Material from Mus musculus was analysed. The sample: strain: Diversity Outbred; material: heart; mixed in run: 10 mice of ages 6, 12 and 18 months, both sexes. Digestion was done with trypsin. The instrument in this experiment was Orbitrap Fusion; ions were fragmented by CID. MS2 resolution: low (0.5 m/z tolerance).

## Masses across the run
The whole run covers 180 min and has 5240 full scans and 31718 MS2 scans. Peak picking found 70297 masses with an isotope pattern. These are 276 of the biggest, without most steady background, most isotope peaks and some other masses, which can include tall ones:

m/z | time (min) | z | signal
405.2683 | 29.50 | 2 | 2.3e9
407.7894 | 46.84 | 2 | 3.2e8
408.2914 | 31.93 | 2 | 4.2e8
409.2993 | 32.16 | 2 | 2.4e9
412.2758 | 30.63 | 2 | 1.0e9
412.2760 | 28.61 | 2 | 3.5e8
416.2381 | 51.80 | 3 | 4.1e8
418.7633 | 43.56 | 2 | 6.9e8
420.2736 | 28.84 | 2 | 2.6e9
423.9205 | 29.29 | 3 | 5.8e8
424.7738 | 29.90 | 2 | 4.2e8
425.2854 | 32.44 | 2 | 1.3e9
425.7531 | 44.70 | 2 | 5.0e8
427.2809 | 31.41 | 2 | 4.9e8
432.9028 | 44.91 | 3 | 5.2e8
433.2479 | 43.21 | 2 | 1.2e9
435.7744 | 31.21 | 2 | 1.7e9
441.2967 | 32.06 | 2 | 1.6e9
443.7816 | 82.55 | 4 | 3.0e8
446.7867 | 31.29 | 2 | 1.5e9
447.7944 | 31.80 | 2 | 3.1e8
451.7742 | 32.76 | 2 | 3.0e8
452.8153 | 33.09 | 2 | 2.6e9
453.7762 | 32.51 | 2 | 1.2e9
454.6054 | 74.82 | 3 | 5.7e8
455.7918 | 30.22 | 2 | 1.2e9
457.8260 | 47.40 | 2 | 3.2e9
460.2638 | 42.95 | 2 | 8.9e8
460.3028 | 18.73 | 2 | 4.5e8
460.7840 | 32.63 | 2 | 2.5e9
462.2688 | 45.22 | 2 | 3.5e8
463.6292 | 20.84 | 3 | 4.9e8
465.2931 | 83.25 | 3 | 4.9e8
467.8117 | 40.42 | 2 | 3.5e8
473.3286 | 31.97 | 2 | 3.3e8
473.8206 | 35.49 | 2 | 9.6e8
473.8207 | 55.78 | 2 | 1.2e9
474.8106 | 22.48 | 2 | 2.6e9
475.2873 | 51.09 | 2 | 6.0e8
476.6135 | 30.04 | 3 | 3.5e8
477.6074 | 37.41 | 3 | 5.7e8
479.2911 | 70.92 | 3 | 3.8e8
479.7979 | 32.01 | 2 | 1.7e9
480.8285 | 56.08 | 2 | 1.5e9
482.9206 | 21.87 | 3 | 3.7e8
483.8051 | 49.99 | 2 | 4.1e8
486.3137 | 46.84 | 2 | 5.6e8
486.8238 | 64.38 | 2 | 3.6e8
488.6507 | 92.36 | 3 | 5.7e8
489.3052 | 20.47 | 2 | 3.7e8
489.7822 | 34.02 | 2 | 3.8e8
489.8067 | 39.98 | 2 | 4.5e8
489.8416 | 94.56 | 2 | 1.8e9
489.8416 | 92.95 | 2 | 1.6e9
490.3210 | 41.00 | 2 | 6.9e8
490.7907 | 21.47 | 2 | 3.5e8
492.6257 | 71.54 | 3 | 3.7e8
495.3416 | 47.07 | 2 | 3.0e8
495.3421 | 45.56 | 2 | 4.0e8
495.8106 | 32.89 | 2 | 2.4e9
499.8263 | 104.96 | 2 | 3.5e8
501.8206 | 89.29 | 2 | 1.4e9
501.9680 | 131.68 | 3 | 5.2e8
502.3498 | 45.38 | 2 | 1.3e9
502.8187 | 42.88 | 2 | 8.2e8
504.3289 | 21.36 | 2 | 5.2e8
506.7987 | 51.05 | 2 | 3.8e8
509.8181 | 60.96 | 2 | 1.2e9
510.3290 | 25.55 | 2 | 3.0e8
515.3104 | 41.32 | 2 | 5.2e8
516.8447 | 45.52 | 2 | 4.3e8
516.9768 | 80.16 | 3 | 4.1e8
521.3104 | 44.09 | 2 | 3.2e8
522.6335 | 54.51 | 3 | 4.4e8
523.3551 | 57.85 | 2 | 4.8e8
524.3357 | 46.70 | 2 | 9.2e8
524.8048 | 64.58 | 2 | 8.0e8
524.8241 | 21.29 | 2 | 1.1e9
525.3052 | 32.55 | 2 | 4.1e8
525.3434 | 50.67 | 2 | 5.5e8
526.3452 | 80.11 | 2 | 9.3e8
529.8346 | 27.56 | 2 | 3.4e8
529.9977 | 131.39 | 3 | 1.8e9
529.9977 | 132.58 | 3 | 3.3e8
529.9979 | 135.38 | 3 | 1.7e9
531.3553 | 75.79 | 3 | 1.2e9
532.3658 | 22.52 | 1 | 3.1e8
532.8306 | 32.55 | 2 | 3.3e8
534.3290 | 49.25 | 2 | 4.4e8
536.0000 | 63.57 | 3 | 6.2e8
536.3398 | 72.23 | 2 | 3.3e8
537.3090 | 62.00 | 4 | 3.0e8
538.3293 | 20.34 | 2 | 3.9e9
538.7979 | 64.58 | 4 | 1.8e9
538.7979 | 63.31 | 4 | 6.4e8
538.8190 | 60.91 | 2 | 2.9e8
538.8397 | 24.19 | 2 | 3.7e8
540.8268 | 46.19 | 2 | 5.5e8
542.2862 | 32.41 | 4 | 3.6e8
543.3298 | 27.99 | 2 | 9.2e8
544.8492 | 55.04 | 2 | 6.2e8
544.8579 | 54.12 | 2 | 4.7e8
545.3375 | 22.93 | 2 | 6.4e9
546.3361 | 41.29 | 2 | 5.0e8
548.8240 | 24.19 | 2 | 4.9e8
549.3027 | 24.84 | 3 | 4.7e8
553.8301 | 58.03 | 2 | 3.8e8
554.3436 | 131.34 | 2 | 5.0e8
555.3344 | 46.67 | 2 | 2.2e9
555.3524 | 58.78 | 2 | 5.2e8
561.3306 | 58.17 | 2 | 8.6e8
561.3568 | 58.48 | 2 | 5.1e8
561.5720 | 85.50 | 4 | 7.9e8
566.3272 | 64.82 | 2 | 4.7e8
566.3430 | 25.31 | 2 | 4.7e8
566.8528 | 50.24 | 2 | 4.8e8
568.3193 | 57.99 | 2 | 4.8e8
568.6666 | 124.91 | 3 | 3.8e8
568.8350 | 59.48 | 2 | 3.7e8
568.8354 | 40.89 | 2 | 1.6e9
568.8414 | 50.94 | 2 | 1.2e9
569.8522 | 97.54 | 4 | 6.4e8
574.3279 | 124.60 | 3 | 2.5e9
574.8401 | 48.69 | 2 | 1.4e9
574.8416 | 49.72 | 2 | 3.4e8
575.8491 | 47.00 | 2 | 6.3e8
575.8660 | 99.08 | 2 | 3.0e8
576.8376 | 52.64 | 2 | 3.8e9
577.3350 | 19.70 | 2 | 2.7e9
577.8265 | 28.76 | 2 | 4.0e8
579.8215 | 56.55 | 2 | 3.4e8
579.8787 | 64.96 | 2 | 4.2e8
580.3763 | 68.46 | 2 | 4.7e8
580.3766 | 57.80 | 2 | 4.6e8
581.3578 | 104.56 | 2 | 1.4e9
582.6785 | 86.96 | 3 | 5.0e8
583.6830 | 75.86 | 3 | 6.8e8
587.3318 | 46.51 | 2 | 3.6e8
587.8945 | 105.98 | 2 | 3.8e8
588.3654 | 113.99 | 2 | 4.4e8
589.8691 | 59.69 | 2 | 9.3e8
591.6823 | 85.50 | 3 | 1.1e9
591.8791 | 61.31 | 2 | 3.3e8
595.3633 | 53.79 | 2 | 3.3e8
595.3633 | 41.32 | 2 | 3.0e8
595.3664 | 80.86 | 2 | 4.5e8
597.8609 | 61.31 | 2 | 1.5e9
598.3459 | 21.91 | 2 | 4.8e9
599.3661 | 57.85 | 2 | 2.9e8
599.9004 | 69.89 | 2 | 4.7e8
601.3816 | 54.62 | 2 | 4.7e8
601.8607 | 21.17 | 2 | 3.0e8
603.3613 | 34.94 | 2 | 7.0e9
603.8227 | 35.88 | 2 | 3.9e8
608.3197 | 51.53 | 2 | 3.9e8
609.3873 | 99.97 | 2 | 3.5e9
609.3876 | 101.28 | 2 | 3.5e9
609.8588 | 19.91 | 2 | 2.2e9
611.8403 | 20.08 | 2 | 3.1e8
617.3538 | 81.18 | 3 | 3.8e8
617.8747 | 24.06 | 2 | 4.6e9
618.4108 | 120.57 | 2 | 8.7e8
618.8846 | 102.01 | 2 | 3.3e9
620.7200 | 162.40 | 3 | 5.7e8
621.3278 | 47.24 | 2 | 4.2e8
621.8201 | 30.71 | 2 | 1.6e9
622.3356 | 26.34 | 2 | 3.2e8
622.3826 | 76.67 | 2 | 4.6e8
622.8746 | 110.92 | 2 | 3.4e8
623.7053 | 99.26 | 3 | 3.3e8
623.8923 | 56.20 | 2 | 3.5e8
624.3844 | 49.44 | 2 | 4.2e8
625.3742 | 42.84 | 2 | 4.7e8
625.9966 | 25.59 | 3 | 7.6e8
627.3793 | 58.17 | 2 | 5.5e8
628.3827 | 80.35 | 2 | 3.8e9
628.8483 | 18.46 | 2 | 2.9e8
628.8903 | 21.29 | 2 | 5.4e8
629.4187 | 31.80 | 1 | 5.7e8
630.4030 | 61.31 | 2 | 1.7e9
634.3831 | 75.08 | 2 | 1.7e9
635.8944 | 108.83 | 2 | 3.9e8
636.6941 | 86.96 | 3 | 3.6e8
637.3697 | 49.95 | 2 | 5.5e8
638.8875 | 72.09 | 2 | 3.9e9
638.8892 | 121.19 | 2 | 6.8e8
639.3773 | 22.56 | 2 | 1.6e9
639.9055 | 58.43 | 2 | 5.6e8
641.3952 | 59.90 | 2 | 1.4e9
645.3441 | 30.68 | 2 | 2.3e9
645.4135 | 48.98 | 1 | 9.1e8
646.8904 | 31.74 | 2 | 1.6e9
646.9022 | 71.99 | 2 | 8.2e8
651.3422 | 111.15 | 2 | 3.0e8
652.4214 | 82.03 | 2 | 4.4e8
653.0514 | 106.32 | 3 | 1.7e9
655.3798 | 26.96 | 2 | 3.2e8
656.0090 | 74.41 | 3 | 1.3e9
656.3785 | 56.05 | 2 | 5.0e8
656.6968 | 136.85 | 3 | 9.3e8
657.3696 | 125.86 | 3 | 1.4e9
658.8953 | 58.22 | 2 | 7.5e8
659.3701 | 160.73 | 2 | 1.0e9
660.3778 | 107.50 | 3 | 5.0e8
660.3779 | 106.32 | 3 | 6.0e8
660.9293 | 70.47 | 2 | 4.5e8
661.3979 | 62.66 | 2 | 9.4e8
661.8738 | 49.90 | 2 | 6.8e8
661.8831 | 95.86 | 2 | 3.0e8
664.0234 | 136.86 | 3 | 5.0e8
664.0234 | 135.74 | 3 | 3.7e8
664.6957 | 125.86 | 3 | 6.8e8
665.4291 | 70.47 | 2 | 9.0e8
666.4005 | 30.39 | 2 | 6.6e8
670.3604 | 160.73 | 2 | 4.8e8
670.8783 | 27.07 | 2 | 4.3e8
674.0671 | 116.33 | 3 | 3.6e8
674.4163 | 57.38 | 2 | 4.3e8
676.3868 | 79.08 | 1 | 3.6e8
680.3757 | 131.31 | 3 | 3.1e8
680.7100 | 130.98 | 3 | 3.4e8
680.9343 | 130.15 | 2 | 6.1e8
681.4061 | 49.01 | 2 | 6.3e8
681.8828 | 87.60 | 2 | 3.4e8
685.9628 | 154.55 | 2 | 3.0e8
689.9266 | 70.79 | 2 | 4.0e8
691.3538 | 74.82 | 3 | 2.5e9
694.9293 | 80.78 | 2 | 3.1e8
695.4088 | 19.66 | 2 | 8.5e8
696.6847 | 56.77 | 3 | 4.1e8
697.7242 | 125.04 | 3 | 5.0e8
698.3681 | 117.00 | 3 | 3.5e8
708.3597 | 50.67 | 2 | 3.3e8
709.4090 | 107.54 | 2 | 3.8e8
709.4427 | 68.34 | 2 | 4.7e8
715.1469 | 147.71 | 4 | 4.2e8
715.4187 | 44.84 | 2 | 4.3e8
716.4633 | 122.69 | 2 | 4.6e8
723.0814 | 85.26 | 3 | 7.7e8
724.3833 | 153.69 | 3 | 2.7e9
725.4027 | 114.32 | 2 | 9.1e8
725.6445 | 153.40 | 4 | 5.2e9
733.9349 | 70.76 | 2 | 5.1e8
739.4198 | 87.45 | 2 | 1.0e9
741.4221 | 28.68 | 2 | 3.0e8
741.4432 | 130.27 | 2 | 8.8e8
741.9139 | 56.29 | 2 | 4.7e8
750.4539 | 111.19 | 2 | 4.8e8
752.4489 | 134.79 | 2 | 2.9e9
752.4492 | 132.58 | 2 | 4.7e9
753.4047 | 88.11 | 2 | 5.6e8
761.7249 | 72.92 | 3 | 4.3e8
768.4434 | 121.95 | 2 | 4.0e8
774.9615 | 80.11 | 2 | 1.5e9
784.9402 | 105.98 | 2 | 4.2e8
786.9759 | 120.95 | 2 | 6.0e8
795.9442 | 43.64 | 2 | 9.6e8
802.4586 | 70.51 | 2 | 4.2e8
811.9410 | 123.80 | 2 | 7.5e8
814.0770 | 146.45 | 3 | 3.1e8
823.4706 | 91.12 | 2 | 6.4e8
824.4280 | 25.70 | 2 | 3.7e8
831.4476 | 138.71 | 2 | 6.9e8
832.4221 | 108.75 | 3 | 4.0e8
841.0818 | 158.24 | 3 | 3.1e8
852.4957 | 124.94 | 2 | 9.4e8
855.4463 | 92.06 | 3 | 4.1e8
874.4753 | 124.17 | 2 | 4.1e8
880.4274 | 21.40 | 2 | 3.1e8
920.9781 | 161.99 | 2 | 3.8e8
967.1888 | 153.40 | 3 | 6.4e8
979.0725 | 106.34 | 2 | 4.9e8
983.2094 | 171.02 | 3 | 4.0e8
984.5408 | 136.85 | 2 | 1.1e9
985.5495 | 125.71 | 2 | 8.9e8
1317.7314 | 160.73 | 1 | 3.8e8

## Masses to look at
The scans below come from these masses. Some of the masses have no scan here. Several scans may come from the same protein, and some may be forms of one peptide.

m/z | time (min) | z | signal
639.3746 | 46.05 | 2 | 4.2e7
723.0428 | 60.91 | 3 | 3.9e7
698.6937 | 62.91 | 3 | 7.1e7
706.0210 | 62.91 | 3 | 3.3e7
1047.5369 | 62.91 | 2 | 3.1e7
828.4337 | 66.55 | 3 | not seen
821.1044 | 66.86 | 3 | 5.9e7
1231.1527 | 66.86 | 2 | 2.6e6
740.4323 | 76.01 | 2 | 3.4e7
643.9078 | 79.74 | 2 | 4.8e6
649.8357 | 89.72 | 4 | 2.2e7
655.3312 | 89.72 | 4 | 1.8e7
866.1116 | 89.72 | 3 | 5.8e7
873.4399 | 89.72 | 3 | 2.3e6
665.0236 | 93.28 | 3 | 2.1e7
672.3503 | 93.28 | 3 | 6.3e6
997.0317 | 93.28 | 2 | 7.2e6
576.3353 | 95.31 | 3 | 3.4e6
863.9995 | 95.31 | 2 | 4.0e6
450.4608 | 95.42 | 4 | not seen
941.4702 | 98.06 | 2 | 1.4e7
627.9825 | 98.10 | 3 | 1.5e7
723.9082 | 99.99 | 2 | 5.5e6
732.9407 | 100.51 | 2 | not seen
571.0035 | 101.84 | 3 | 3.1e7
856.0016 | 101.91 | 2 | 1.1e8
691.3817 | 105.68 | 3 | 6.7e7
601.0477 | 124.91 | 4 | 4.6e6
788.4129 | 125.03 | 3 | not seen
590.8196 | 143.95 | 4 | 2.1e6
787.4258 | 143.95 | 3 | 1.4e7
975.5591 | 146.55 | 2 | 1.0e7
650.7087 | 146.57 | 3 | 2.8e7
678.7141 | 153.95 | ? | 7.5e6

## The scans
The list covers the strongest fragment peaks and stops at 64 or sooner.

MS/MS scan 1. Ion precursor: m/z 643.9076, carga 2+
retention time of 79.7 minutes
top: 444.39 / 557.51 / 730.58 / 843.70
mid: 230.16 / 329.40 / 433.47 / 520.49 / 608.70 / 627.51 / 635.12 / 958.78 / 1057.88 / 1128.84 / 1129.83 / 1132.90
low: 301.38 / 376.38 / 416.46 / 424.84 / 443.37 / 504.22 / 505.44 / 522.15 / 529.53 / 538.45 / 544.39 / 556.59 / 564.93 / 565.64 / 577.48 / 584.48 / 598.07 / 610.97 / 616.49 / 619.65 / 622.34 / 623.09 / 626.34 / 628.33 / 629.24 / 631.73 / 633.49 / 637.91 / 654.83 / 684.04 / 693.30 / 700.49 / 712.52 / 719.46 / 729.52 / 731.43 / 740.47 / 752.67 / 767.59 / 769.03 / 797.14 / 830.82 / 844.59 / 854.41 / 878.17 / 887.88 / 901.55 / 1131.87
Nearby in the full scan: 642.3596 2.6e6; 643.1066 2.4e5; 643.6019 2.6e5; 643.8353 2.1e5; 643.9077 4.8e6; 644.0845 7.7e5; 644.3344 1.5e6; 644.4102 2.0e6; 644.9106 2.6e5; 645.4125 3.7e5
Peak labels:
ion	m/z
y1 +K(+229.16)	376.38
y2 +G	433.47
y3 +S	520.49
y4 +I	633.49
y5 +P	730.58
y6 +I	843.70
y7 +D	958.78
b1 +(+229.16)-V	329.40
b2 +D	444.39
b3 +I	557.51
b5 +PI	767.59
y4-NH3	616.49
y5-H2O	712.52
a1	301.38
a3	529.53
p-H2O^2	635.12
y5 M+1	731.43
y6 M+1	844.59
Assignment: (+229.16)-VDIPISGK(+229.16) (99%)
Source protein: Titin (Ttn, A2ASS6)

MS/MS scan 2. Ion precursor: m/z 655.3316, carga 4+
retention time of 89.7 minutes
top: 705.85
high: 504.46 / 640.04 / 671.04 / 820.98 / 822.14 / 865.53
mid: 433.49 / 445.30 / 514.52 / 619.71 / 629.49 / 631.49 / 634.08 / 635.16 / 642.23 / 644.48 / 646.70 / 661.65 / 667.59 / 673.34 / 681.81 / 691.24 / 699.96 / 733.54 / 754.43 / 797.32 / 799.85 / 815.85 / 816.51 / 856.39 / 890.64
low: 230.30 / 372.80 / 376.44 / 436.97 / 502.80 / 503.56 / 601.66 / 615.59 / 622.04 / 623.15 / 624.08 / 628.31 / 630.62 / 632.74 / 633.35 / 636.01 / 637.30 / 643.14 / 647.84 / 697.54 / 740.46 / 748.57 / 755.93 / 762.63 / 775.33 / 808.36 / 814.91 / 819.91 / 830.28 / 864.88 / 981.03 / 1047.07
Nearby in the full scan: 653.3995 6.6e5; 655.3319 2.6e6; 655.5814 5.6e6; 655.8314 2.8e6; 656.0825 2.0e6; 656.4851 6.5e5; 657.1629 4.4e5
Peak labels:
ion	m/z
y1 +K(+229.16)	376.44
y2 +G	433.49
y3 +A	504.46
y5 +ND	733.54
y6^2 +R	445.30
y9^2 +NC(+57.02)D	640.04
b3 +(+229.16)-GIN	514.52
b4 +F	661.65
b5 +T	762.63
b6 +Q	890.64
b10^2	671.04
b4-NH3	644.48
Assignment: (+229.16)-GINFTQLSIDNC(+57.02)DRNDAGK(+229.16), carrying a sodium ion in place of a proton (+21.982 Da) at an undetermined site (90%)
Source protein: Titin (Ttn, A2ASS6)

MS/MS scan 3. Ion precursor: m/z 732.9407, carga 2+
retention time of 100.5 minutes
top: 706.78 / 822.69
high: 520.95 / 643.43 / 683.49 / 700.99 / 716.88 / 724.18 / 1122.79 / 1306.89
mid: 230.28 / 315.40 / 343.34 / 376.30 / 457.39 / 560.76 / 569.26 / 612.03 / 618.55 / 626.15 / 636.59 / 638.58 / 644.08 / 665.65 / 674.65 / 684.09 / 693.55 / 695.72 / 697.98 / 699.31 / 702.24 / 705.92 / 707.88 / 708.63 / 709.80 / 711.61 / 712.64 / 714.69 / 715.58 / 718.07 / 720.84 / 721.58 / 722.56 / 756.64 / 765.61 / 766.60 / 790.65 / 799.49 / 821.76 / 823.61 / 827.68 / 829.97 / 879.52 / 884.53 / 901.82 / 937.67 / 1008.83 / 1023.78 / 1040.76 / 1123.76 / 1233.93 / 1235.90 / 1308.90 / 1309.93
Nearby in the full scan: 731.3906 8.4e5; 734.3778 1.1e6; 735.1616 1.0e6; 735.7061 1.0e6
Peak labels:
ion	m/z
y6	638.58
y8 +IA	822.69
y9 +D	937.67
y10 +A	1008.83
y11 +N	1122.79
b1 +(+229.16)-I	343.34
b2 +N	457.39
b4 +AD	643.43
b5 +I	756.64
b6 +A	827.68
b7 +G	884.53
b8 +R	1040.76
b8^2	520.95
b10^2 +PL	626.15
b8-NH3	1023.78
b10-NH3	1233.93
a1	315.40
p-H2O^2	724.18
y8 M+1	823.61
y11 M+1	1123.76
Assignment: (+229.16)-INADIAGRPLPV (99%)
Source protein: Titin (Ttn, A2ASS6)

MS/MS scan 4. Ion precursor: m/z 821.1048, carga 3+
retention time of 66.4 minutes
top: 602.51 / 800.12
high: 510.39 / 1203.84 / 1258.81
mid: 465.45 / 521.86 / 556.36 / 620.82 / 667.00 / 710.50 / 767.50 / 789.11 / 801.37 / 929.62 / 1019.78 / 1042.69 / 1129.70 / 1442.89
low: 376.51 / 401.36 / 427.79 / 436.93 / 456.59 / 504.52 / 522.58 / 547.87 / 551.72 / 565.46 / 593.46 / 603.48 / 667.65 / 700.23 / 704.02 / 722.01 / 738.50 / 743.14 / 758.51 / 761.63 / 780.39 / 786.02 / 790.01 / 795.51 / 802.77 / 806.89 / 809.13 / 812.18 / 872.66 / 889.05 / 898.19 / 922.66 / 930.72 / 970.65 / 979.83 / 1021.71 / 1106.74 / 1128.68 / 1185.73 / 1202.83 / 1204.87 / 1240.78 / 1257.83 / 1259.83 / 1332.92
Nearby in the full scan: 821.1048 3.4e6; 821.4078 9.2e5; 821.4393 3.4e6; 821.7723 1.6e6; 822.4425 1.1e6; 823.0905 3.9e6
Peak labels:
ion	m/z
y2 +QK(+229.16)	504.52
y4 +AY	738.50
y7 +PPS	1019.78
y7^2	510.39
y9 +PS	1203.84
y9^2	602.51
y10^2 +E	667.00
y11^2 +S	710.50
b6^2	401.36
b7 +A	872.66
b8 +G	929.62
b8^2	465.45
b9 +L	1042.69
b9^2	521.86
b10 +S	1129.70
b10^2	565.46
b11 +E	1258.81
b13 +PS	1442.89
y9-H2O	1185.73
b10-H2O^2	556.36
b11-H2O^2	620.82
b17-H2O^2	889.05
b8 M+1	930.72
y9 M+1	1204.87
b11 M+1	1259.83
Assignment: (+229.16)-VSAENAAGLSEPSPPSAYQK(+229.16) (99%)
Source protein: Titin (Ttn, A2ASS6)

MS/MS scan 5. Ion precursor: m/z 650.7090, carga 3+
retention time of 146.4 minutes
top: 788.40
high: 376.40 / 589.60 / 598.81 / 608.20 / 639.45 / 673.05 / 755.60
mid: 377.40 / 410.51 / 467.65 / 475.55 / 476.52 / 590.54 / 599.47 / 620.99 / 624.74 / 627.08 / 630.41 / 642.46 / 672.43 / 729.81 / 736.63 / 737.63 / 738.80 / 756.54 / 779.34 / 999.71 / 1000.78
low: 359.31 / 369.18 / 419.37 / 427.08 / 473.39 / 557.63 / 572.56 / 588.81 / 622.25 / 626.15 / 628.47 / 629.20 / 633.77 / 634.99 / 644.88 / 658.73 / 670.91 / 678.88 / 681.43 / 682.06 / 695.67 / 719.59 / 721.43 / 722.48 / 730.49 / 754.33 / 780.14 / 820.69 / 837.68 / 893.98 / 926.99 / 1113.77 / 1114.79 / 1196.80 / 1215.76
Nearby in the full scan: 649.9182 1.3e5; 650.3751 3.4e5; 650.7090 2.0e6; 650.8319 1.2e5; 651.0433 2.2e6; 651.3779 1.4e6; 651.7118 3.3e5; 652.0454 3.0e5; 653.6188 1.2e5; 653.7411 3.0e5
Peak labels:
ion	m/z
y1 +K(+229.16)	376.40
y2 +V	475.55
y3 +N	589.60
y4 +F	736.63
y5 +T	837.68
y5^2	419.37
y8^2 +PFN	598.81
b4	642.46
b5 +L	755.60
b6^2 +P	427.08
b7 +F	999.71
b8 +N	1113.77
b8^2	557.63
b9^2 +T	608.20
b12^2 +FNV	788.40
y3-NH3	572.56
y6-H2O^2	467.65
b9-H2O	1196.80
b10-H2O^2	672.43
b12-H2O^2	779.34
y1 M+1	377.40
y3 M+1	590.54
b5 M+1	756.54
b7 M+1	1000.78
b8 M+1	1114.79
Assignment: (+229.16)-PSVELPFNTFNVK(+229.16) (99%)
Source protein: Titin (Ttn, A2ASS6)

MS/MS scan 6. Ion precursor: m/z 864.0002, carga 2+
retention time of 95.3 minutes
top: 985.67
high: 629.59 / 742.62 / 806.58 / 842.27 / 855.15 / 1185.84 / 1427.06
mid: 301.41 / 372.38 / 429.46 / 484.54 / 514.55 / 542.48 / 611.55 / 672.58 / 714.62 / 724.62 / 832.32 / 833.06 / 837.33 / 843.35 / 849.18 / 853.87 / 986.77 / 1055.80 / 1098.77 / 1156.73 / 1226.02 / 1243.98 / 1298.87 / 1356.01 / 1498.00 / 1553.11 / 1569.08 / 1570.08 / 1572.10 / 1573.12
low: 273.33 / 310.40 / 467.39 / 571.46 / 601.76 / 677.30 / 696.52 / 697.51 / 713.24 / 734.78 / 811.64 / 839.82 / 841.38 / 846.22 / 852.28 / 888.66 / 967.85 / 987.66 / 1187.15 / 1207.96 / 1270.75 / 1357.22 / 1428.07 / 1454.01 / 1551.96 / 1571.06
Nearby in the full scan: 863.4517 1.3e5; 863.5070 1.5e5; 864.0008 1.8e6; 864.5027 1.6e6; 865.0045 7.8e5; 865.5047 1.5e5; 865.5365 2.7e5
Peak labels:
ion	m/z
y4	484.54
y5 +S	571.46
y6 +T	672.58
y8 +SE	888.66
y9 +P	985.67
y10 +L	1098.77
y11 +S	1185.84
y12 +L	1298.87
y13 +G	1356.01
y14 +A	1427.06
b1 +(+229.16)-A	301.41
b2 +A	372.38
b3 +G	429.46
b4 +L	542.48
b5 +S	629.59
b6 +L	742.62
b7 +P	839.82
b9 +SE	1055.80
b10 +T	1156.73
b11 +S	1243.98
b13 +PL	1454.01
b14 +V	1553.11
y4-NH3	467.39
b5-H2O	611.55
b6-H2O	724.62
a1	273.33
a4	514.55
a6	714.62
a7	811.64
p-H2O^2	855.15
y9 M+1	986.77
y14 M+1	1428.07
Assignment: (+229.16)-AAGLSLPSETSPLVR (99%)
Source protein: Titin (Ttn, A2ASS6)

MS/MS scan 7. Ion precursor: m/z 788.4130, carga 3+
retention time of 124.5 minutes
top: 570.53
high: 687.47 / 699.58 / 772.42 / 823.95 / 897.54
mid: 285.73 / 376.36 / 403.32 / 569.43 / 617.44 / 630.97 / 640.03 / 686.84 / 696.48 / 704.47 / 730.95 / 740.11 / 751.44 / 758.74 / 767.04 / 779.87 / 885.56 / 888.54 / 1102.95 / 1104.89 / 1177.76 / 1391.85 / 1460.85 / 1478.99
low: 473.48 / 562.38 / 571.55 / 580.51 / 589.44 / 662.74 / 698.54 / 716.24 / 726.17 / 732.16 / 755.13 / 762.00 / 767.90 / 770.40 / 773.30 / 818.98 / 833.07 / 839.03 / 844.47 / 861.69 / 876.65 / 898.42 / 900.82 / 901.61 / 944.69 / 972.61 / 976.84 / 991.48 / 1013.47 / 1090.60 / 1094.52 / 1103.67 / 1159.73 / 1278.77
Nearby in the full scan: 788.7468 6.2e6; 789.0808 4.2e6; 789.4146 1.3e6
Peak labels:
ion	m/z
y1 +K(+229.16)	376.36
y2 +P	473.48
y3 +P	570.53
y4 +E	699.58
y5 +W	885.56
y6 +S	972.61
y12^2	779.87
y15^2 +EVT	944.69
b4	704.47
b6 +TA	876.65
b7 +D	991.48
b9 +SV	1177.76
b9^2	589.44
b10 +T	1278.77
b10^2	640.03
b11 +L	1391.85
b11^2	696.48
b12 +S	1478.99
b12^2	740.11
b13^2 +W	833.07
b14^2 +E	897.54
b9-H2O	1159.73
b10-H2O^2	630.97
b12-H2O	1460.85
b12-H2O^2	730.95
b13-H2O^2	823.95
y3 M+1	571.55
Assignment: (+229.16)-MDEVTADSVTLSWEPPK(+229.16) (99%)
Source protein: Titin (Ttn, A2ASS6)

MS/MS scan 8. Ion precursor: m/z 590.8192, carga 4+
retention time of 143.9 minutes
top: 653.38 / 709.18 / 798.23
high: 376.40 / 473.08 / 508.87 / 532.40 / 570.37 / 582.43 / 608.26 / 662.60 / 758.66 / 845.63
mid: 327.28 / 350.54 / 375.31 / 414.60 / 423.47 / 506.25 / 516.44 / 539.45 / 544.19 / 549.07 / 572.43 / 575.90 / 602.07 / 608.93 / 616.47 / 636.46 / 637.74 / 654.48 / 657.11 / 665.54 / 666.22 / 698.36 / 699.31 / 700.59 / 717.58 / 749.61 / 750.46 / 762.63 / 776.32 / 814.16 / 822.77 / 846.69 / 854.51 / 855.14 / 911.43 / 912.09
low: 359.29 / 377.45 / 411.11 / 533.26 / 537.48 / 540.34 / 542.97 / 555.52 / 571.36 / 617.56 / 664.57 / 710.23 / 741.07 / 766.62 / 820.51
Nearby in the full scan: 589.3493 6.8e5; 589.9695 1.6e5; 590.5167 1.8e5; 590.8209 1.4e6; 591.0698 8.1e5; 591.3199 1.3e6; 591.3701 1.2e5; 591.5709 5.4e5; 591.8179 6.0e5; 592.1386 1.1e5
Peak labels:
ion	m/z
y1 +K(+229.16)	376.40
y2 +Y	539.45
y3 +N	653.38
y3^2	327.28
y4 +L	766.62
y8^2	608.26
y9^2 +N	665.54
y10^2 +S	709.18
y11^2 +V	758.66
y12^2 +Q	822.77
b3 +(+229.16)-LSW	616.47
b4 +T	717.58
b5 +Q	845.63
b11^2	762.63
b12^2 +A	798.23
b13^2 +L	854.51
b14^2 +N	911.43
y3-NH3	636.46
y4-NH3 or y11-H2O^2	749.61
y1 M+1	377.45
y2 M+1	540.34
b3 M+1	617.56
y3 M+1	654.48
b5 M+1	846.69
Assignment: (+229.16)-LSWTQVSNEVQALNYK(+229.16) and a sodium ion in place of a proton (+21.982 Da), position not fixed by the fragments (90%)
Source protein: Titin (Ttn, A2ASS6)

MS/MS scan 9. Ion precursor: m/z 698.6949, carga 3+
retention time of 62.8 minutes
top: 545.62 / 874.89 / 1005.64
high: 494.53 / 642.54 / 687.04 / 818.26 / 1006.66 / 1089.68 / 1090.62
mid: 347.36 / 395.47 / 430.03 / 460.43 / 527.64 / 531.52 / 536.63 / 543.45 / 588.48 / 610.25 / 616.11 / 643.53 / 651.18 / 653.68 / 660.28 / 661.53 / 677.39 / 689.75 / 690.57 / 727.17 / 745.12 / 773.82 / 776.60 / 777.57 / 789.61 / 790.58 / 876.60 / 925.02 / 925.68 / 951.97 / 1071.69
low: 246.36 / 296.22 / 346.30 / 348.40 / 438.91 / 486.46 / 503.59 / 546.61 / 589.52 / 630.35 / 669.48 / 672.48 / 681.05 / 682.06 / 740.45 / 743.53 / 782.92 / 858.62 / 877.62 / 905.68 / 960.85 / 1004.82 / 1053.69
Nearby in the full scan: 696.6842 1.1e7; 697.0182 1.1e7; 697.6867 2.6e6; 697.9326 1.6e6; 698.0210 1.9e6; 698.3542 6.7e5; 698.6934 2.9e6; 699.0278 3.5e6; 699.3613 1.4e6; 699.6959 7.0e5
Peak labels:
ion	m/z
y2 +AR	246.36
y3 +T	347.36
y4 +I	460.43
y5 +A	531.52
y6 +G	588.48
y8 +ST	776.60
y9 +E	905.68
y11 +PS	1089.68
y11^2	545.62
y13^2 +SE	653.68
y14^2 +F	727.17
b3 +(+229.16)-NAA	486.46
b4 +G	543.45
b5 +V	642.54
b6 +F	789.61
b6^2	395.47
b7 +S	876.60
b8 +E	1005.64
b15^2	818.26
b16^2 +I	874.89
y7-NH3	672.48
y11-H2O	1071.69
y11-H2O^2	536.63
b7-H2O	858.62
b11-H2O^2	651.18
b13-H2O^2	745.12
y6 M+1	589.52
b5 M+1	643.53
y8 M+1	777.57
b6 M+1	790.58
b7 M+1	877.62
b8 M+1	1006.66
y11 M+1	1090.62
Assignment: (+229.16)-NAAGVFSEPSESTGAITAR (99%)
Source protein: Titin (Ttn, A2ASS6)

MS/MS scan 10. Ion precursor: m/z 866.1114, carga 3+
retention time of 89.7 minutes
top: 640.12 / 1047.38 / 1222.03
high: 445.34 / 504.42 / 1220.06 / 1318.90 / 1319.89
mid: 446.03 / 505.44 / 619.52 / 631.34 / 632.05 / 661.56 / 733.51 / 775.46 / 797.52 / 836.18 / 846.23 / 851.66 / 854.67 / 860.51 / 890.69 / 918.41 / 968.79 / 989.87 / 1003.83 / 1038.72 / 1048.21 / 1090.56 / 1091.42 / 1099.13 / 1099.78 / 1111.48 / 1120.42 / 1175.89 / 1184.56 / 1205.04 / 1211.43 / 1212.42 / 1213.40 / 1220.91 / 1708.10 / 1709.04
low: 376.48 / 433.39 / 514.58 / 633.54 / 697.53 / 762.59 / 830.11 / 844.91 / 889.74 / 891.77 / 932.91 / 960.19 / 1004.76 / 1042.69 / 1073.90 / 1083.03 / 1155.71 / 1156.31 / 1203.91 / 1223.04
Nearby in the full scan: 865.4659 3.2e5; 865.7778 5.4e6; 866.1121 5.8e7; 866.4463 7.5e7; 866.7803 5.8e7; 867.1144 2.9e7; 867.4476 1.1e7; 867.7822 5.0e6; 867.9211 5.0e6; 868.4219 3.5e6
Against scan 2, the neutral mass is about 21.98 Da lighter. Recurring here: scan 2's b5, b6, y1, y2, y3, y5, y6^2 and y9^2.
Peak labels:
ion	m/z
y1 +K(+229.16)	376.48
y2 +G	433.39
y3 +A	504.42
y4 +D	619.52
y5 +N	733.51
y6 +R	889.74
y6^2	445.34
y9^2 +NC(+57.02)D	640.12
y10^2 +D	697.53
y14^2	918.41
y15^2 +T	968.79
y17^2 +NF	1099.13
y18^2 +I	1155.71
b3 +(+229.16)-GIN	514.58
b4 +F	661.56
b5 +T	762.59
b6 +Q	890.69
b7 +L	1003.83
b9 +SI	1203.91
b10 +D	1318.90
b13 +NC(+57.02)D	1708.10
b14^2 +R	932.91
b15^2 +N	989.87
b16^2 +D	1047.38
b18^2 +AG	1111.48
a4	633.54
p-H2O^3	860.51
y3 M+1	505.44
b6 M+1	891.77
b10 M+1	1319.89
b13 M+1	1709.04
Assignment: (+229.16)-GINFTQLSIDNC(+57.02)DRNDAGK(+229.16) (99%)
Source protein: Titin (Ttn, A2ASS6)

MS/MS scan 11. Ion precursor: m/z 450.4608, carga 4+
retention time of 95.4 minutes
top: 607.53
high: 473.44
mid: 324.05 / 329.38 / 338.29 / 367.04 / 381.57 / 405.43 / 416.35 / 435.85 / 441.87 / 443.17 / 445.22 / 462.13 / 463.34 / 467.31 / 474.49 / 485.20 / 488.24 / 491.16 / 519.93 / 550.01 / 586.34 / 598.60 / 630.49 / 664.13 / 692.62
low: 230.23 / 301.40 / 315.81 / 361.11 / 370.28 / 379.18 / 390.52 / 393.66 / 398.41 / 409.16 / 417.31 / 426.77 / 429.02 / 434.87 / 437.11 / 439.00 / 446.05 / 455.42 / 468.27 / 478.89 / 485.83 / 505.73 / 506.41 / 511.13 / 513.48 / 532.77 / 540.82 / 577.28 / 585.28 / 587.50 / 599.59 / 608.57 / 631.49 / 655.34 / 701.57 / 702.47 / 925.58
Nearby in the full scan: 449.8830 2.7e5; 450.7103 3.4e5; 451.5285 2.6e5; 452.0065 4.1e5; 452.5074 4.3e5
Peak labels:
ion	m/z
y2 +YR	338.29
y3 +E	467.31
y4 +Y	630.49
y8^2	550.01
y9^2 +D	607.53
y10^2 +L	664.13
y11^2 +G	692.62
b1 +(+229.16)-V	329.38
b2 +S	416.35
b3 +G	473.44
b5 +LD	701.57
b8^2 +E(+37.95)GL	519.93
b3-H2O	455.42
a1	301.40
b2 M+1	417.31
y3 M+1	468.27
b3 M+1	474.49
y4 M+1	631.49
b5 M+1	702.47
Assignment: (+229.16)-VSGLDEGLMYEYR plus a calcium ion in place of two protons (+37.947 Da), site not determined (90%)
Source protein: Titin (Ttn, A2ASS6)

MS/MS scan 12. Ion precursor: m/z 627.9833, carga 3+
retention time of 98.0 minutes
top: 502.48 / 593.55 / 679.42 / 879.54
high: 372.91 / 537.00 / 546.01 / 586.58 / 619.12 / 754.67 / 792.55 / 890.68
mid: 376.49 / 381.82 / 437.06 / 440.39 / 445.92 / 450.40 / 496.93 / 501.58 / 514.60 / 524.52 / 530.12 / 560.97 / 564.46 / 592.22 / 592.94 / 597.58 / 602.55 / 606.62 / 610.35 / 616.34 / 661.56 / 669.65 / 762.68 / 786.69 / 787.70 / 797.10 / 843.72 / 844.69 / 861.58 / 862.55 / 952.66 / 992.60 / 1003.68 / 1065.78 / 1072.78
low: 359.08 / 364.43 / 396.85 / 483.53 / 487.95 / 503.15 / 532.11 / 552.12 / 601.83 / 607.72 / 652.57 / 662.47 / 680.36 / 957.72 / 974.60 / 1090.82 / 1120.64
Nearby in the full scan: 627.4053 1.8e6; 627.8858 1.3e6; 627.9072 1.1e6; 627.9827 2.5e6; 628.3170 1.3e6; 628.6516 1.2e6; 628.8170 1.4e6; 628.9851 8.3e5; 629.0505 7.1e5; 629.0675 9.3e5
Against scan 10, this peptide measures about 714.38 Da lighter. Shared peaks include scan 10's b3, b4, b5, b6 and b7. Shifted by that mass, divided by the ion's charge: that scan's y14^2 to 560.97 (y9^2 here).
Peak labels:
ion	m/z
y3 +C(+57.02)DR	450.40
y4 +N	564.46
y5 +D	679.42
y6 +I	792.55
y6^2	396.85
y7 +S	879.54
y7^2	440.39
y8 +L	992.60
y8^2	496.93
y9 +Q	1120.64
y9^2	560.97
b3 +(+229.16)-GIN	514.60
b4 +F	661.56
b5 +T	762.68
b6 +Q	890.68
b6^2	445.92
b7 +L	1003.68
b7^2	502.48
b8 +S	1090.82
b8^2	546.01
b12^2	797.10
y8-H2O	974.60
y8-H2O^2	487.95
b8-H2O	1072.78
b8-H2O^2	537.00
b9-H2O^2	593.55
b9^2 or y10-H2O^2	602.55
y5 M+1	680.36
Assignment: (+229.16)-GINFTQLSIDNC(+57.02)DR (99%)
Source protein: Titin (Ttn, A2ASS6)

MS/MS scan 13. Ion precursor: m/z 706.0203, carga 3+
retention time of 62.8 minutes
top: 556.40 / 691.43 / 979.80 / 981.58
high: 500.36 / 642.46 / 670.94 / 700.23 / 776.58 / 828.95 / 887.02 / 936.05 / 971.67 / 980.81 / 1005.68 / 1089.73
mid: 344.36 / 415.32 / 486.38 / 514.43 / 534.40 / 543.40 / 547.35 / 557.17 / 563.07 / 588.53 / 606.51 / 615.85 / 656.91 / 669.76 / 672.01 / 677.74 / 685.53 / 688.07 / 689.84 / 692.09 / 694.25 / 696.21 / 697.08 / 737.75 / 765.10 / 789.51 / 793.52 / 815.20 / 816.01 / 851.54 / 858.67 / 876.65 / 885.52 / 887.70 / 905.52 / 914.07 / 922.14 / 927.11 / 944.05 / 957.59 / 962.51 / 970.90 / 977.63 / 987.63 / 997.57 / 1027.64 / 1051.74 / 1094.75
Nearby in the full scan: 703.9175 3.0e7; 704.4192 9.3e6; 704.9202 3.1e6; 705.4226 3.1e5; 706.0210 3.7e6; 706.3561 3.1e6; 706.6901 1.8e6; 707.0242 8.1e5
Against scan 9, the neutral mass is about 21.98 Da heavier. Shared peaks include scan 9's b3, b4, b5, b6, b7, b8, y6 and y8. Shifted by that mass, divided by the ion's charge: scan 9's b15^2 to 828.95, b16^2 to 885.52, y11^2 to 556.40.
Peak labels:
ion	m/z
y6	588.53
y8 +ST	776.58
y11^2 +PSE(+21.98)	556.40
y16^2	816.01
y17^2 +A	851.54
y18^2 +A	887.02
b1 +(+229.16)-N	344.36
b2 +A	415.32
b3 +A	486.38
b4 +G	543.40
b5 +V	642.46
b6 +F	789.51
b7 +S	876.65
b8 +E	1005.68
b11^2 +PSE(+21.98)	670.94
b13^2 +ST	765.10
b14^2 +G	793.52
b15^2 +A	828.95
b16^2 +I	885.52
b17^2 +T	936.05
b18^2 +A	971.67
y5-NH3	514.43
y10-NH3	997.57
b7-H2O	858.67
b8-H2O	987.63
b17-H2O^2	927.11
a8	977.63
p-H2O^3	700.23
Assignment: (+229.16)-NAAGVFSEPSESTGAITAR with a sodium ion in place of a proton (+21.982 Da) (unlocalised) (90%)
Source protein: Titin (Ttn, A2ASS6)

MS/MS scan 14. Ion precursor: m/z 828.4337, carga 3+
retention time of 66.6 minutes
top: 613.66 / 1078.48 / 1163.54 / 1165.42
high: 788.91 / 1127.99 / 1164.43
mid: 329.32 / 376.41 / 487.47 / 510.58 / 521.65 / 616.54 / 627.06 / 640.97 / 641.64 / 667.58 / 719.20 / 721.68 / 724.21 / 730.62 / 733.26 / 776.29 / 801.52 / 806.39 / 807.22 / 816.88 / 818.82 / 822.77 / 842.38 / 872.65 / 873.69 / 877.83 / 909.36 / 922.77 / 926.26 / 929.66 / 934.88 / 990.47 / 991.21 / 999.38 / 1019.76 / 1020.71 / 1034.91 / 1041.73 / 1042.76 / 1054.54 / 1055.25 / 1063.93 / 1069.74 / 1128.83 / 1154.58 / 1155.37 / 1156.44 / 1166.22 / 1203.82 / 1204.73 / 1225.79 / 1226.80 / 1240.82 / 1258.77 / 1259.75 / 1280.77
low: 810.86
Peak labels: no ion series assigned
Assignment: not identified

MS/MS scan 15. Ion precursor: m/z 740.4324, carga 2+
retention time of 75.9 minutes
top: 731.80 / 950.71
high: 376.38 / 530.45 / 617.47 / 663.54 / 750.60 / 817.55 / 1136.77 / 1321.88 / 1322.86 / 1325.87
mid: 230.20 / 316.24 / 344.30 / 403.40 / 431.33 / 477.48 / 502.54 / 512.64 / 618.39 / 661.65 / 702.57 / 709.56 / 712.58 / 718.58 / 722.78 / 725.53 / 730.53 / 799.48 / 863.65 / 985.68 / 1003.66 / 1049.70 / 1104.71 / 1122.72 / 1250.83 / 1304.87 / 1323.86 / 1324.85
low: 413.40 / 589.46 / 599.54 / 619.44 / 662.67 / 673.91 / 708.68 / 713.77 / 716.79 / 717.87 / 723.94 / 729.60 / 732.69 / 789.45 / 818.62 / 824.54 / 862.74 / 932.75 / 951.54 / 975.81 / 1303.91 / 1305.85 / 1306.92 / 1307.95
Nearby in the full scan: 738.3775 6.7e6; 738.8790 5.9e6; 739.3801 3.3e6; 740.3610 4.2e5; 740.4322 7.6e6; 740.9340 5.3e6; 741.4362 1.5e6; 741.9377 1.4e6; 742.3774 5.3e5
Peak labels:
ion	m/z
y1 +K(+229.16)	376.38
y2 +T	477.48
y3 +W	663.54
y4 +S	750.60
y5 +L	863.65
y6 +S	950.71
y7 +V	1049.70
y8 +S	1136.77
b1 +(+229.16)-N	344.30
b2 +S	431.33
b3 +V	530.45
b4 +S	617.47
b5 +L	730.53
b6 +S	817.55
b7 +W	1003.66
b8 +T	1104.71
y6-H2O	932.75
b2-H2O	413.40
b4-H2O	599.54
b5-H2O	712.58
b6-H2O	799.48
b7-H2O	985.68
a1	316.24
a2	403.40
a3	502.54
a4	589.46
a5	702.57
p-H2O^2	731.80
b4 M+1	618.39
b5-H2O M+1	713.77
b6 M+1	818.62
y6 M+1	951.54
Assignment: (+229.16)-NSVSLSWTK(+229.16) (99%)
Source protein: Titin (Ttn, A2ASS6)

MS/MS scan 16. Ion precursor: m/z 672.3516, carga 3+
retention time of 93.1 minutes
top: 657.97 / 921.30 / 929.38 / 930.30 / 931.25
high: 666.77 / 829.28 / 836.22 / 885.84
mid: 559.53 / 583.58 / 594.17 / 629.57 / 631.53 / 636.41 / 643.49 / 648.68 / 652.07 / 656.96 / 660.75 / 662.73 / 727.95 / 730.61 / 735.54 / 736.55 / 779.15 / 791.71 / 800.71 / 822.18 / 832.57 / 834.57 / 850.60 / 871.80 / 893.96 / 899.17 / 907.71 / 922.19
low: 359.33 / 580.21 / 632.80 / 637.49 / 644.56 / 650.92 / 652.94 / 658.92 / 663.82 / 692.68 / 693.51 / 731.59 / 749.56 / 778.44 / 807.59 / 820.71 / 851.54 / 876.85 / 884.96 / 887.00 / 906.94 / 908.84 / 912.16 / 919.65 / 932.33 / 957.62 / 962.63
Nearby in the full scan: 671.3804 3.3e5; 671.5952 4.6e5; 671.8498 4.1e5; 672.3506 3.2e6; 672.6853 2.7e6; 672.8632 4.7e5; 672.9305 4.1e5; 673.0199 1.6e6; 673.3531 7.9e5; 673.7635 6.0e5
Peak labels: no ion series assigned
Assignment: no confident match

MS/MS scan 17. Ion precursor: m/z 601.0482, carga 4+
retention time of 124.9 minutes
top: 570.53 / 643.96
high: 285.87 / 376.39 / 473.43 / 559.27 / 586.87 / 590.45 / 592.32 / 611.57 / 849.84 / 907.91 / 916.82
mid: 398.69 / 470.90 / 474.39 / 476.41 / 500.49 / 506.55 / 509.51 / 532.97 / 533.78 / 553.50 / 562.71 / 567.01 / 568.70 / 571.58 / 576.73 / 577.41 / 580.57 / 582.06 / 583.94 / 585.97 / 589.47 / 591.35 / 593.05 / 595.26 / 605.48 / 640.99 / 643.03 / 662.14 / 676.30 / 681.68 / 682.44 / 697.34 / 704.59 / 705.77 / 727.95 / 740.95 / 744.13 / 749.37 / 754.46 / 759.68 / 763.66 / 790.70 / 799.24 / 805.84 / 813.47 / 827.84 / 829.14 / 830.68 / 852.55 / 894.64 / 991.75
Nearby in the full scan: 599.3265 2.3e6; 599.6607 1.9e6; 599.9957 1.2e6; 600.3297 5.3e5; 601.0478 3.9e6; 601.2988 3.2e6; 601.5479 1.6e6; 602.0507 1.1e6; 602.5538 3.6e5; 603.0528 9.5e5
Against scan 7, this peptide measures about 37.95 Da heavier. The peaks in common include scan 7's b4, b7, b9^2, y1, y2 and y3. Moved by the same mass, divided by the ion's charge: that scan's b14^2 to 916.82, y12^2 to 799.24.
Peak labels:
ion	m/z
y1 +K(+229.16)	376.39
y2 +P	473.43
y3 +P	570.53
y3^2	285.87
y11^2	763.66
y12^2 +A	799.24
y13^2 +T	849.84
b2 +(+229.16)-MD	476.41
b3 +E	605.48
b4 +V	704.59
b7 +TAD	991.75
b9^2 +SV	589.47
b14^2	916.82
y3-NH3	553.50
b9-H2O^2	580.57
a3	577.41
y2 M+1	474.39
y3 M+1	571.58
b4 M+1	705.77
Assignment: (+229.16)-MDEVTADSVTLSWEPPK(+229.16), carrying a calcium ion in place of two protons (+37.947 Da) at an undetermined site (90%)
Source protein: Titin (Ttn, A2ASS6)

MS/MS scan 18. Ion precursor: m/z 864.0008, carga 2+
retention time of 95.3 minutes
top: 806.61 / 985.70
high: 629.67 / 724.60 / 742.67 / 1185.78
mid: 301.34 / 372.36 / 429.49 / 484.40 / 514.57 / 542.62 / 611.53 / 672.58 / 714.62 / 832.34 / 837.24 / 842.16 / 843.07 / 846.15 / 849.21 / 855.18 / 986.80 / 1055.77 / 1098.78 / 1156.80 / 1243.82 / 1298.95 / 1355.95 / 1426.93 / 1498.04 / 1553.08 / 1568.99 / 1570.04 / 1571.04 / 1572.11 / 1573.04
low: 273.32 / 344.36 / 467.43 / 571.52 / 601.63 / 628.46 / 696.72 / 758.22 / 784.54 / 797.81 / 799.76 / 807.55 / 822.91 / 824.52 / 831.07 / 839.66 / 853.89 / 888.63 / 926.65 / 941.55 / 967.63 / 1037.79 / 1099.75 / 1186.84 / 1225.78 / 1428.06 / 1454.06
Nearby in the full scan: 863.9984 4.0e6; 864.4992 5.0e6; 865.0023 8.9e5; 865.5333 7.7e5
The same precursor as scan 6 and at about the same time. The peaks in common include scan 6's y6, y8, y9, y10, y11, y12, y13 and y14.
Peak labels:
ion	m/z
y4	484.40
y5 +S	571.52
y6 +T	672.58
y8 +SE	888.63
y9 +P	985.70
y10 +L	1098.78
y11 +S	1185.78
y12 +L	1298.95
y13 +G	1355.95
y14 +A	1426.93
b1 +(+229.16)-A	301.34
b2 +A	372.36
b3 +G	429.49
b4 +L	542.62
b5 +S	629.67
b6 +L	742.67
b7 +P	839.66
b8 +S	926.65
b9 +E	1055.77
b10 +T	1156.80
b11 +S	1243.82
b13 +PL	1454.06
b14 +V	1553.08
y4-NH3	467.43
y7-NH3	784.54
y9-H2O	967.63
b5-H2O	611.53
b6-H2O	724.60
b9-H2O	1037.79
b11-H2O	1225.78
a1	273.32
a2	344.36
a4	514.57
a5	601.63
a6	714.62
p-H2O^2	855.18
y9 M+1	986.80
y10 M+1	1099.75
y11 M+1	1186.84
y14 M+1	1428.06
Assignment: (+229.16)-AAGLSLPSETSPLVR (99%)
Source protein: Titin (Ttn, A2ASS6)

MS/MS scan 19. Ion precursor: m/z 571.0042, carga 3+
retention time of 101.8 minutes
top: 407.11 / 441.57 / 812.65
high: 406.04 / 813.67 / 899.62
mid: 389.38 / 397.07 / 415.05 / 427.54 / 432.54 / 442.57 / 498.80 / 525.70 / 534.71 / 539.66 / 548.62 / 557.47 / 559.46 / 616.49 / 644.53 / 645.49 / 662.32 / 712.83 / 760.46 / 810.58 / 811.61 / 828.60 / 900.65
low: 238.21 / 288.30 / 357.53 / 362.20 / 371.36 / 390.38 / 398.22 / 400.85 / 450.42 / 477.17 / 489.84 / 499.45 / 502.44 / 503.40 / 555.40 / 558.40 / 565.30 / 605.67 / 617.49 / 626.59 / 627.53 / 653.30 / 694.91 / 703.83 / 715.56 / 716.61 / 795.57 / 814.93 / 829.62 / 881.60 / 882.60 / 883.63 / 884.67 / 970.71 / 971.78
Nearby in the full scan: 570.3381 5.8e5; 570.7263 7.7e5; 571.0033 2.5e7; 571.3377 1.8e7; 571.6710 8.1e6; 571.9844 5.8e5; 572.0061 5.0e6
Peak labels:
ion	m/z
y3 +TIR	389.38
y4 +L	502.44
y5 +N	616.49
y6 +V	715.56
y7 +P	812.65
y7^2	407.11
y9 +SA	970.71
y10^2 +P	534.71
b3 +(+229.16)-VLD	557.47
b4 +S	644.53
b6 +PS	828.60
b7 +A	899.62
b7^2	450.42
b9^2 +PV	548.62
b11^2 +NL	662.32
y10-H2O^2	525.70
b6-H2O	810.58
b7-H2O	881.60
b7-H2O^2	441.57
y3 M+1	390.38
b3 M+1	558.40
y5 M+1	617.49
b4 M+1	645.49
b6-H2O M+1	811.61
b6 M+1	829.62
b7-H2O M+1	882.60
b7 M+1	900.65
Assignment: (+229.16)-VLDSPSAPVNLTIR (99%)
Source protein: Titin (Ttn, A2ASS6)

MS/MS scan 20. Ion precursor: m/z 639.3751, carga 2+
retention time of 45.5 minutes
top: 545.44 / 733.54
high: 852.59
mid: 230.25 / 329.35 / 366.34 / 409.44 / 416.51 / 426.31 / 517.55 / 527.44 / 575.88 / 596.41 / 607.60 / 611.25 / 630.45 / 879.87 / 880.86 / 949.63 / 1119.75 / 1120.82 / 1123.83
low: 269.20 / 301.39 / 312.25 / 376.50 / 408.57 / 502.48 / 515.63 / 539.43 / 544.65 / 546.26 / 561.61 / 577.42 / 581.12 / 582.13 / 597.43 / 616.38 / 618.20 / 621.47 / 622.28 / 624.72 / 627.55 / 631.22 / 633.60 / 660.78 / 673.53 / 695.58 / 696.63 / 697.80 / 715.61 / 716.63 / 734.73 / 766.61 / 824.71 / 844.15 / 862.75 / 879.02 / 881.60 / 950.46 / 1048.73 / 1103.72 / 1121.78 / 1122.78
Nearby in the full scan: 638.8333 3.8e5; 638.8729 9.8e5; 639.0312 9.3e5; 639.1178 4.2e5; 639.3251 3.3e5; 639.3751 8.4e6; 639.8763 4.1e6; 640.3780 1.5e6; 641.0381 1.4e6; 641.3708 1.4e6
Peak labels:
ion	m/z
y4	426.31
y5 +L	539.43
y7 +PP	733.54
b2 +(+229.16)-VS	416.51
b3 +E	545.44
b6 +PPL	852.59
b9 +PPG	1103.72
y4-NH3	409.44
b3-H2O	527.44
a1	301.39
a3	517.55
b1 or y3	329.35
y9 or b7	949.63
p-H2O^2	630.45
b3 M+1	546.26
y7 M+1	734.73
Assignment: (+229.16)-VSEPPLPPGR (99%)
Source protein: Titin (Ttn, A2ASS6)

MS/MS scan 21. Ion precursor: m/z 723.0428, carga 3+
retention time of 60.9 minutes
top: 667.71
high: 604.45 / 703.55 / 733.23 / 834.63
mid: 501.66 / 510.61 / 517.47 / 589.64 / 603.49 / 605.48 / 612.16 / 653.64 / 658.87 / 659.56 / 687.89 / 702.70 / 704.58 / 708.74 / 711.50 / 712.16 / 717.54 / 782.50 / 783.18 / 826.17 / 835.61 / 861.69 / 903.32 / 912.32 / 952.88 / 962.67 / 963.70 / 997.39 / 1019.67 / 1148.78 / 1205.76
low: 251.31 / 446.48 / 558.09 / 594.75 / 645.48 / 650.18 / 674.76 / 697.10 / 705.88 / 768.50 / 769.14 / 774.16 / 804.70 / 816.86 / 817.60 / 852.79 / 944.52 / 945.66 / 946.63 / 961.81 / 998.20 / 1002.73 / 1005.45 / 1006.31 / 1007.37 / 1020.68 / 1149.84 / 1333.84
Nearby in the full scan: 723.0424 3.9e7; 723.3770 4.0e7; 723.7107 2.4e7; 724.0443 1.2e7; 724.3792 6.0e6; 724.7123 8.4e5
Peak labels:
ion	m/z
y4	446.48
y5 +A	517.47
y6 +S	604.45
y8 +MV	834.63
y9 +Q	962.67
y10 +W	1148.78
b2^2 +(+229.16)-RD	251.31
b5 +TTT	804.70
b7 +TN	1019.67
b7^2	510.61
b8 +W	1205.76
b8^2	603.49
b9 +Q	1333.84
b9^2	667.71
b11^2 +MV	782.50
b12^2 +S	826.17
b13^2 +A	861.69
b14^2 +T	912.32
b15^2 +V	961.81
b16^2 +A	997.39
y9-NH3	945.66
b7-NH3	1002.73
y7 or b4	703.55
y13^2 or b10^2	733.23
y6 M+1	605.48
y8 M+1	835.61
y9-NH3 M+1	946.63
y9 M+1	963.70
b7 M+1	1020.68
y10 M+1	1149.84
Assignment: (+229.16)-RDTTTTNWQMVSATVAR (99%)
Source protein: Titin (Ttn, A2ASS6)

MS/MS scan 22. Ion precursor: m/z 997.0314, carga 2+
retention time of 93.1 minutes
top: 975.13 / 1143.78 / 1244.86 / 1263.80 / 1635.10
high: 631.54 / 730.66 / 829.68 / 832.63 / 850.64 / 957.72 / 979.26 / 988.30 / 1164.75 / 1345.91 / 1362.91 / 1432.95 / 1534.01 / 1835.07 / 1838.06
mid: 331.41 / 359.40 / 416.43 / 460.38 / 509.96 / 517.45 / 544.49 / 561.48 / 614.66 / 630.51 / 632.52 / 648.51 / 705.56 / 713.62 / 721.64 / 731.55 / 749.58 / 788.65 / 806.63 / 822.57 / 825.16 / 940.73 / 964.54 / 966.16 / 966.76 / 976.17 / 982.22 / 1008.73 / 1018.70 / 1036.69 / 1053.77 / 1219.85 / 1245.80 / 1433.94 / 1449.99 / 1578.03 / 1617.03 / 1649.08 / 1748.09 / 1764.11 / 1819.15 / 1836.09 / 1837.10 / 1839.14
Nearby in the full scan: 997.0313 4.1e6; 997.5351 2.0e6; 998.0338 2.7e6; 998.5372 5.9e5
Peak labels:
ion	m/z
y4	416.43
y5 +Q	544.49
y6 +S	631.54
y7 +V	730.66
y8 +V	829.68
y9 +Q	957.72
y10 +W	1143.78
y11 +T	1244.86
y12 +T	1345.91
y13 +S	1432.95
y14 +T	1534.01
y15 +T	1635.10
b1 +(+229.16)-E	359.40
b2 +T	460.38
b3 +T	561.48
b4 +S	648.51
b5 +T	749.58
b6 +T	850.64
b7 +W	1036.69
b8 +Q	1164.75
b9 +V	1263.80
b10 +V	1362.91
b11 +S	1449.99
b12 +Q	1578.03
b13 +A	1649.08
b14 +V	1748.09
b15 +A	1819.15
y7-NH3	713.62
y9-NH3	940.73
y15-H2O	1617.03
b4-H2O	630.51
b6-H2O	832.63
b7-H2O	1018.70
a1	331.41
a5	721.64
a6	822.57
a7	1008.73
p-H2O^2	988.30
y6 M+1	632.52
y13 M+1	1433.94
Assignment: (+229.16)-ETTSTTWQVVSQAVAR (99%)
Source protein: Titin (Ttn, A2ASS6)

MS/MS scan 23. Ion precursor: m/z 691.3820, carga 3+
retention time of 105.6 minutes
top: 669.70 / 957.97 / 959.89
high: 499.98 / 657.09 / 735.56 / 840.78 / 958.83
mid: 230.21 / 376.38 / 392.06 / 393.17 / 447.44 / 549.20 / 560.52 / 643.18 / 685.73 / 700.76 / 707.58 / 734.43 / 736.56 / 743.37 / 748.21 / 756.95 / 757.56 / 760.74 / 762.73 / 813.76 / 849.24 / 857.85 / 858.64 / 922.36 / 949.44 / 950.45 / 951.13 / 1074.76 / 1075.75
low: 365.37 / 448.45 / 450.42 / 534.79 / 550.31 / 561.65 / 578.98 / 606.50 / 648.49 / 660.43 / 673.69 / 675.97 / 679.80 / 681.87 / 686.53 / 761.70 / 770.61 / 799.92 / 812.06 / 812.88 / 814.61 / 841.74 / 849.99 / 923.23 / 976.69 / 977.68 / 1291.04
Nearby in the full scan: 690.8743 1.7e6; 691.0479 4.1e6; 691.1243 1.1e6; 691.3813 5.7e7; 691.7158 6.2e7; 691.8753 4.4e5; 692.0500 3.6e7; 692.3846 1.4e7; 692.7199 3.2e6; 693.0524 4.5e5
Peak labels: no ion series assigned
Assignment: unassigned

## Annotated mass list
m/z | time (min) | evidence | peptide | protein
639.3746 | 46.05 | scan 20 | (+229.16)-VSEPPLPPGR | Ttn
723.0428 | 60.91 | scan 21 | (+229.16)-RDTTTTNWQMVSATVAR | Ttn
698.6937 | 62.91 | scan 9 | (+229.16)-NAAGVFSEPSESTGAITAR | Ttn
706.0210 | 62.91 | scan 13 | (+229.16)-NAAGVFSEPSESTGAITAR and a sodium ion in place of a proton (+21.982 Da), position not fixed by the fragments | Ttn
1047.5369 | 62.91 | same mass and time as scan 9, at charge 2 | (+229.16)-NAAGVFSEPSESTGAITAR | Ttn
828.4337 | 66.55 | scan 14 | unknown | -
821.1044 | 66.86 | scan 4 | (+229.16)-VSAENAAGLSEPSPPSAYQK(+229.16) | Ttn
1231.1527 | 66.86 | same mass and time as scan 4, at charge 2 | (+229.16)-VSAENAAGLSEPSPPSAYQK(+229.16) | Ttn
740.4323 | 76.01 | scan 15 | (+229.16)-NSVSLSWTK(+229.16) | Ttn
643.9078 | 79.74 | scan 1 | (+229.16)-VDIPISGK(+229.16) | Ttn
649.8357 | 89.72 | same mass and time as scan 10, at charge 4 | (+229.16)-GINFTQLSIDNC(+57.02)DRNDAGK(+229.16) | Ttn
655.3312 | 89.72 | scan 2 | (+229.16)-GINFTQLSIDNC(+57.02)DRNDAGK(+229.16) with a sodium ion in place of a proton (+21.982 Da); the site is not settled | Ttn
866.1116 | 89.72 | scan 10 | (+229.16)-GINFTQLSIDNC(+57.02)DRNDAGK(+229.16) | Ttn
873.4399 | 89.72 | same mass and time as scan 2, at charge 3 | (+229.16)-GINFTQLSIDNC(+57.02)DRNDAGK(+229.16) and a sodium ion in place of a proton (+21.982 Da), position not fixed by the fragments | Ttn
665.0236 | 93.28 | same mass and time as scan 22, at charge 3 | (+229.16)-ETTSTTWQVVSQAVAR | Ttn
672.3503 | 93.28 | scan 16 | unknown | -
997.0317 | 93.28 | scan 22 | (+229.16)-ETTSTTWQVVSQAVAR | Ttn
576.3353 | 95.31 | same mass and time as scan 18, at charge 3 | (+229.16)-AAGLSLPSETSPLVR | Ttn
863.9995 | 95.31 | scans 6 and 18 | (+229.16)-AAGLSLPSETSPLVR | Ttn
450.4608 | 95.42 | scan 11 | (+229.16)-VSGLDEGLMYEYR, carrying a calcium ion in place of two protons (+37.947 Da) at an undetermined site | Ttn
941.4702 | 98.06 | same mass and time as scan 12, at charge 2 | (+229.16)-GINFTQLSIDNC(+57.02)DR | Ttn
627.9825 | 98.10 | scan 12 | (+229.16)-GINFTQLSIDNC(+57.02)DR | Ttn
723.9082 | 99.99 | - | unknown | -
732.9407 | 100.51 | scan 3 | (+229.16)-INADIAGRPLPV | Ttn
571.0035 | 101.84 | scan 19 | (+229.16)-VLDSPSAPVNLTIR | Ttn
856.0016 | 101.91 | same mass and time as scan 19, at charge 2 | (+229.16)-VLDSPSAPVNLTIR | Ttn
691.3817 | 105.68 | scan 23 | unknown | -
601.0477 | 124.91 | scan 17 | (+229.16)-MDEVTADSVTLSWEPPK(+229.16) + a calcium ion in place of two protons (+37.947 Da) (site open) | Ttn
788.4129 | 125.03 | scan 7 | (+229.16)-MDEVTADSVTLSWEPPK(+229.16) | Ttn
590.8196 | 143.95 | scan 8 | (+229.16)-LSWTQVSNEVQALNYK(+229.16) with a sodium ion in place of a proton (+21.982 Da) (unlocalised) | Ttn
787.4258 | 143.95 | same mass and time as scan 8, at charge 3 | (+229.16)-LSWTQVSNEVQALNYK(+229.16) with a sodium ion in place of a proton (+21.982 Da); the site is not settled | Ttn
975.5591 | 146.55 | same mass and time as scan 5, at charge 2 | (+229.16)-PSVELPFNTFNVK(+229.16) | Ttn
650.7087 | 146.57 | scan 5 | (+229.16)-PSVELPFNTFNVK(+229.16) | Ttn
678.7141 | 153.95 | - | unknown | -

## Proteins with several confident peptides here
- Scans 1, 2, 3, 4, 5, 6, 7, 8, 9, 10, 11, 12, 13, 15, 17, 18, 19, 20, 21 and 22: 16 peptides of Titin (Ttn, A2ASS6). These scans cover residues 24039-24055, 24306-24324, 24600-24619, 24934-24942, 25863-25881, 26234-26250, 26636-26651, 26984-26997, 27081-27090, 27184-27196, 27317-27332, 27437-27449, 27598-27609, 27851-27865 and 28285-28292 of its 35213 residues.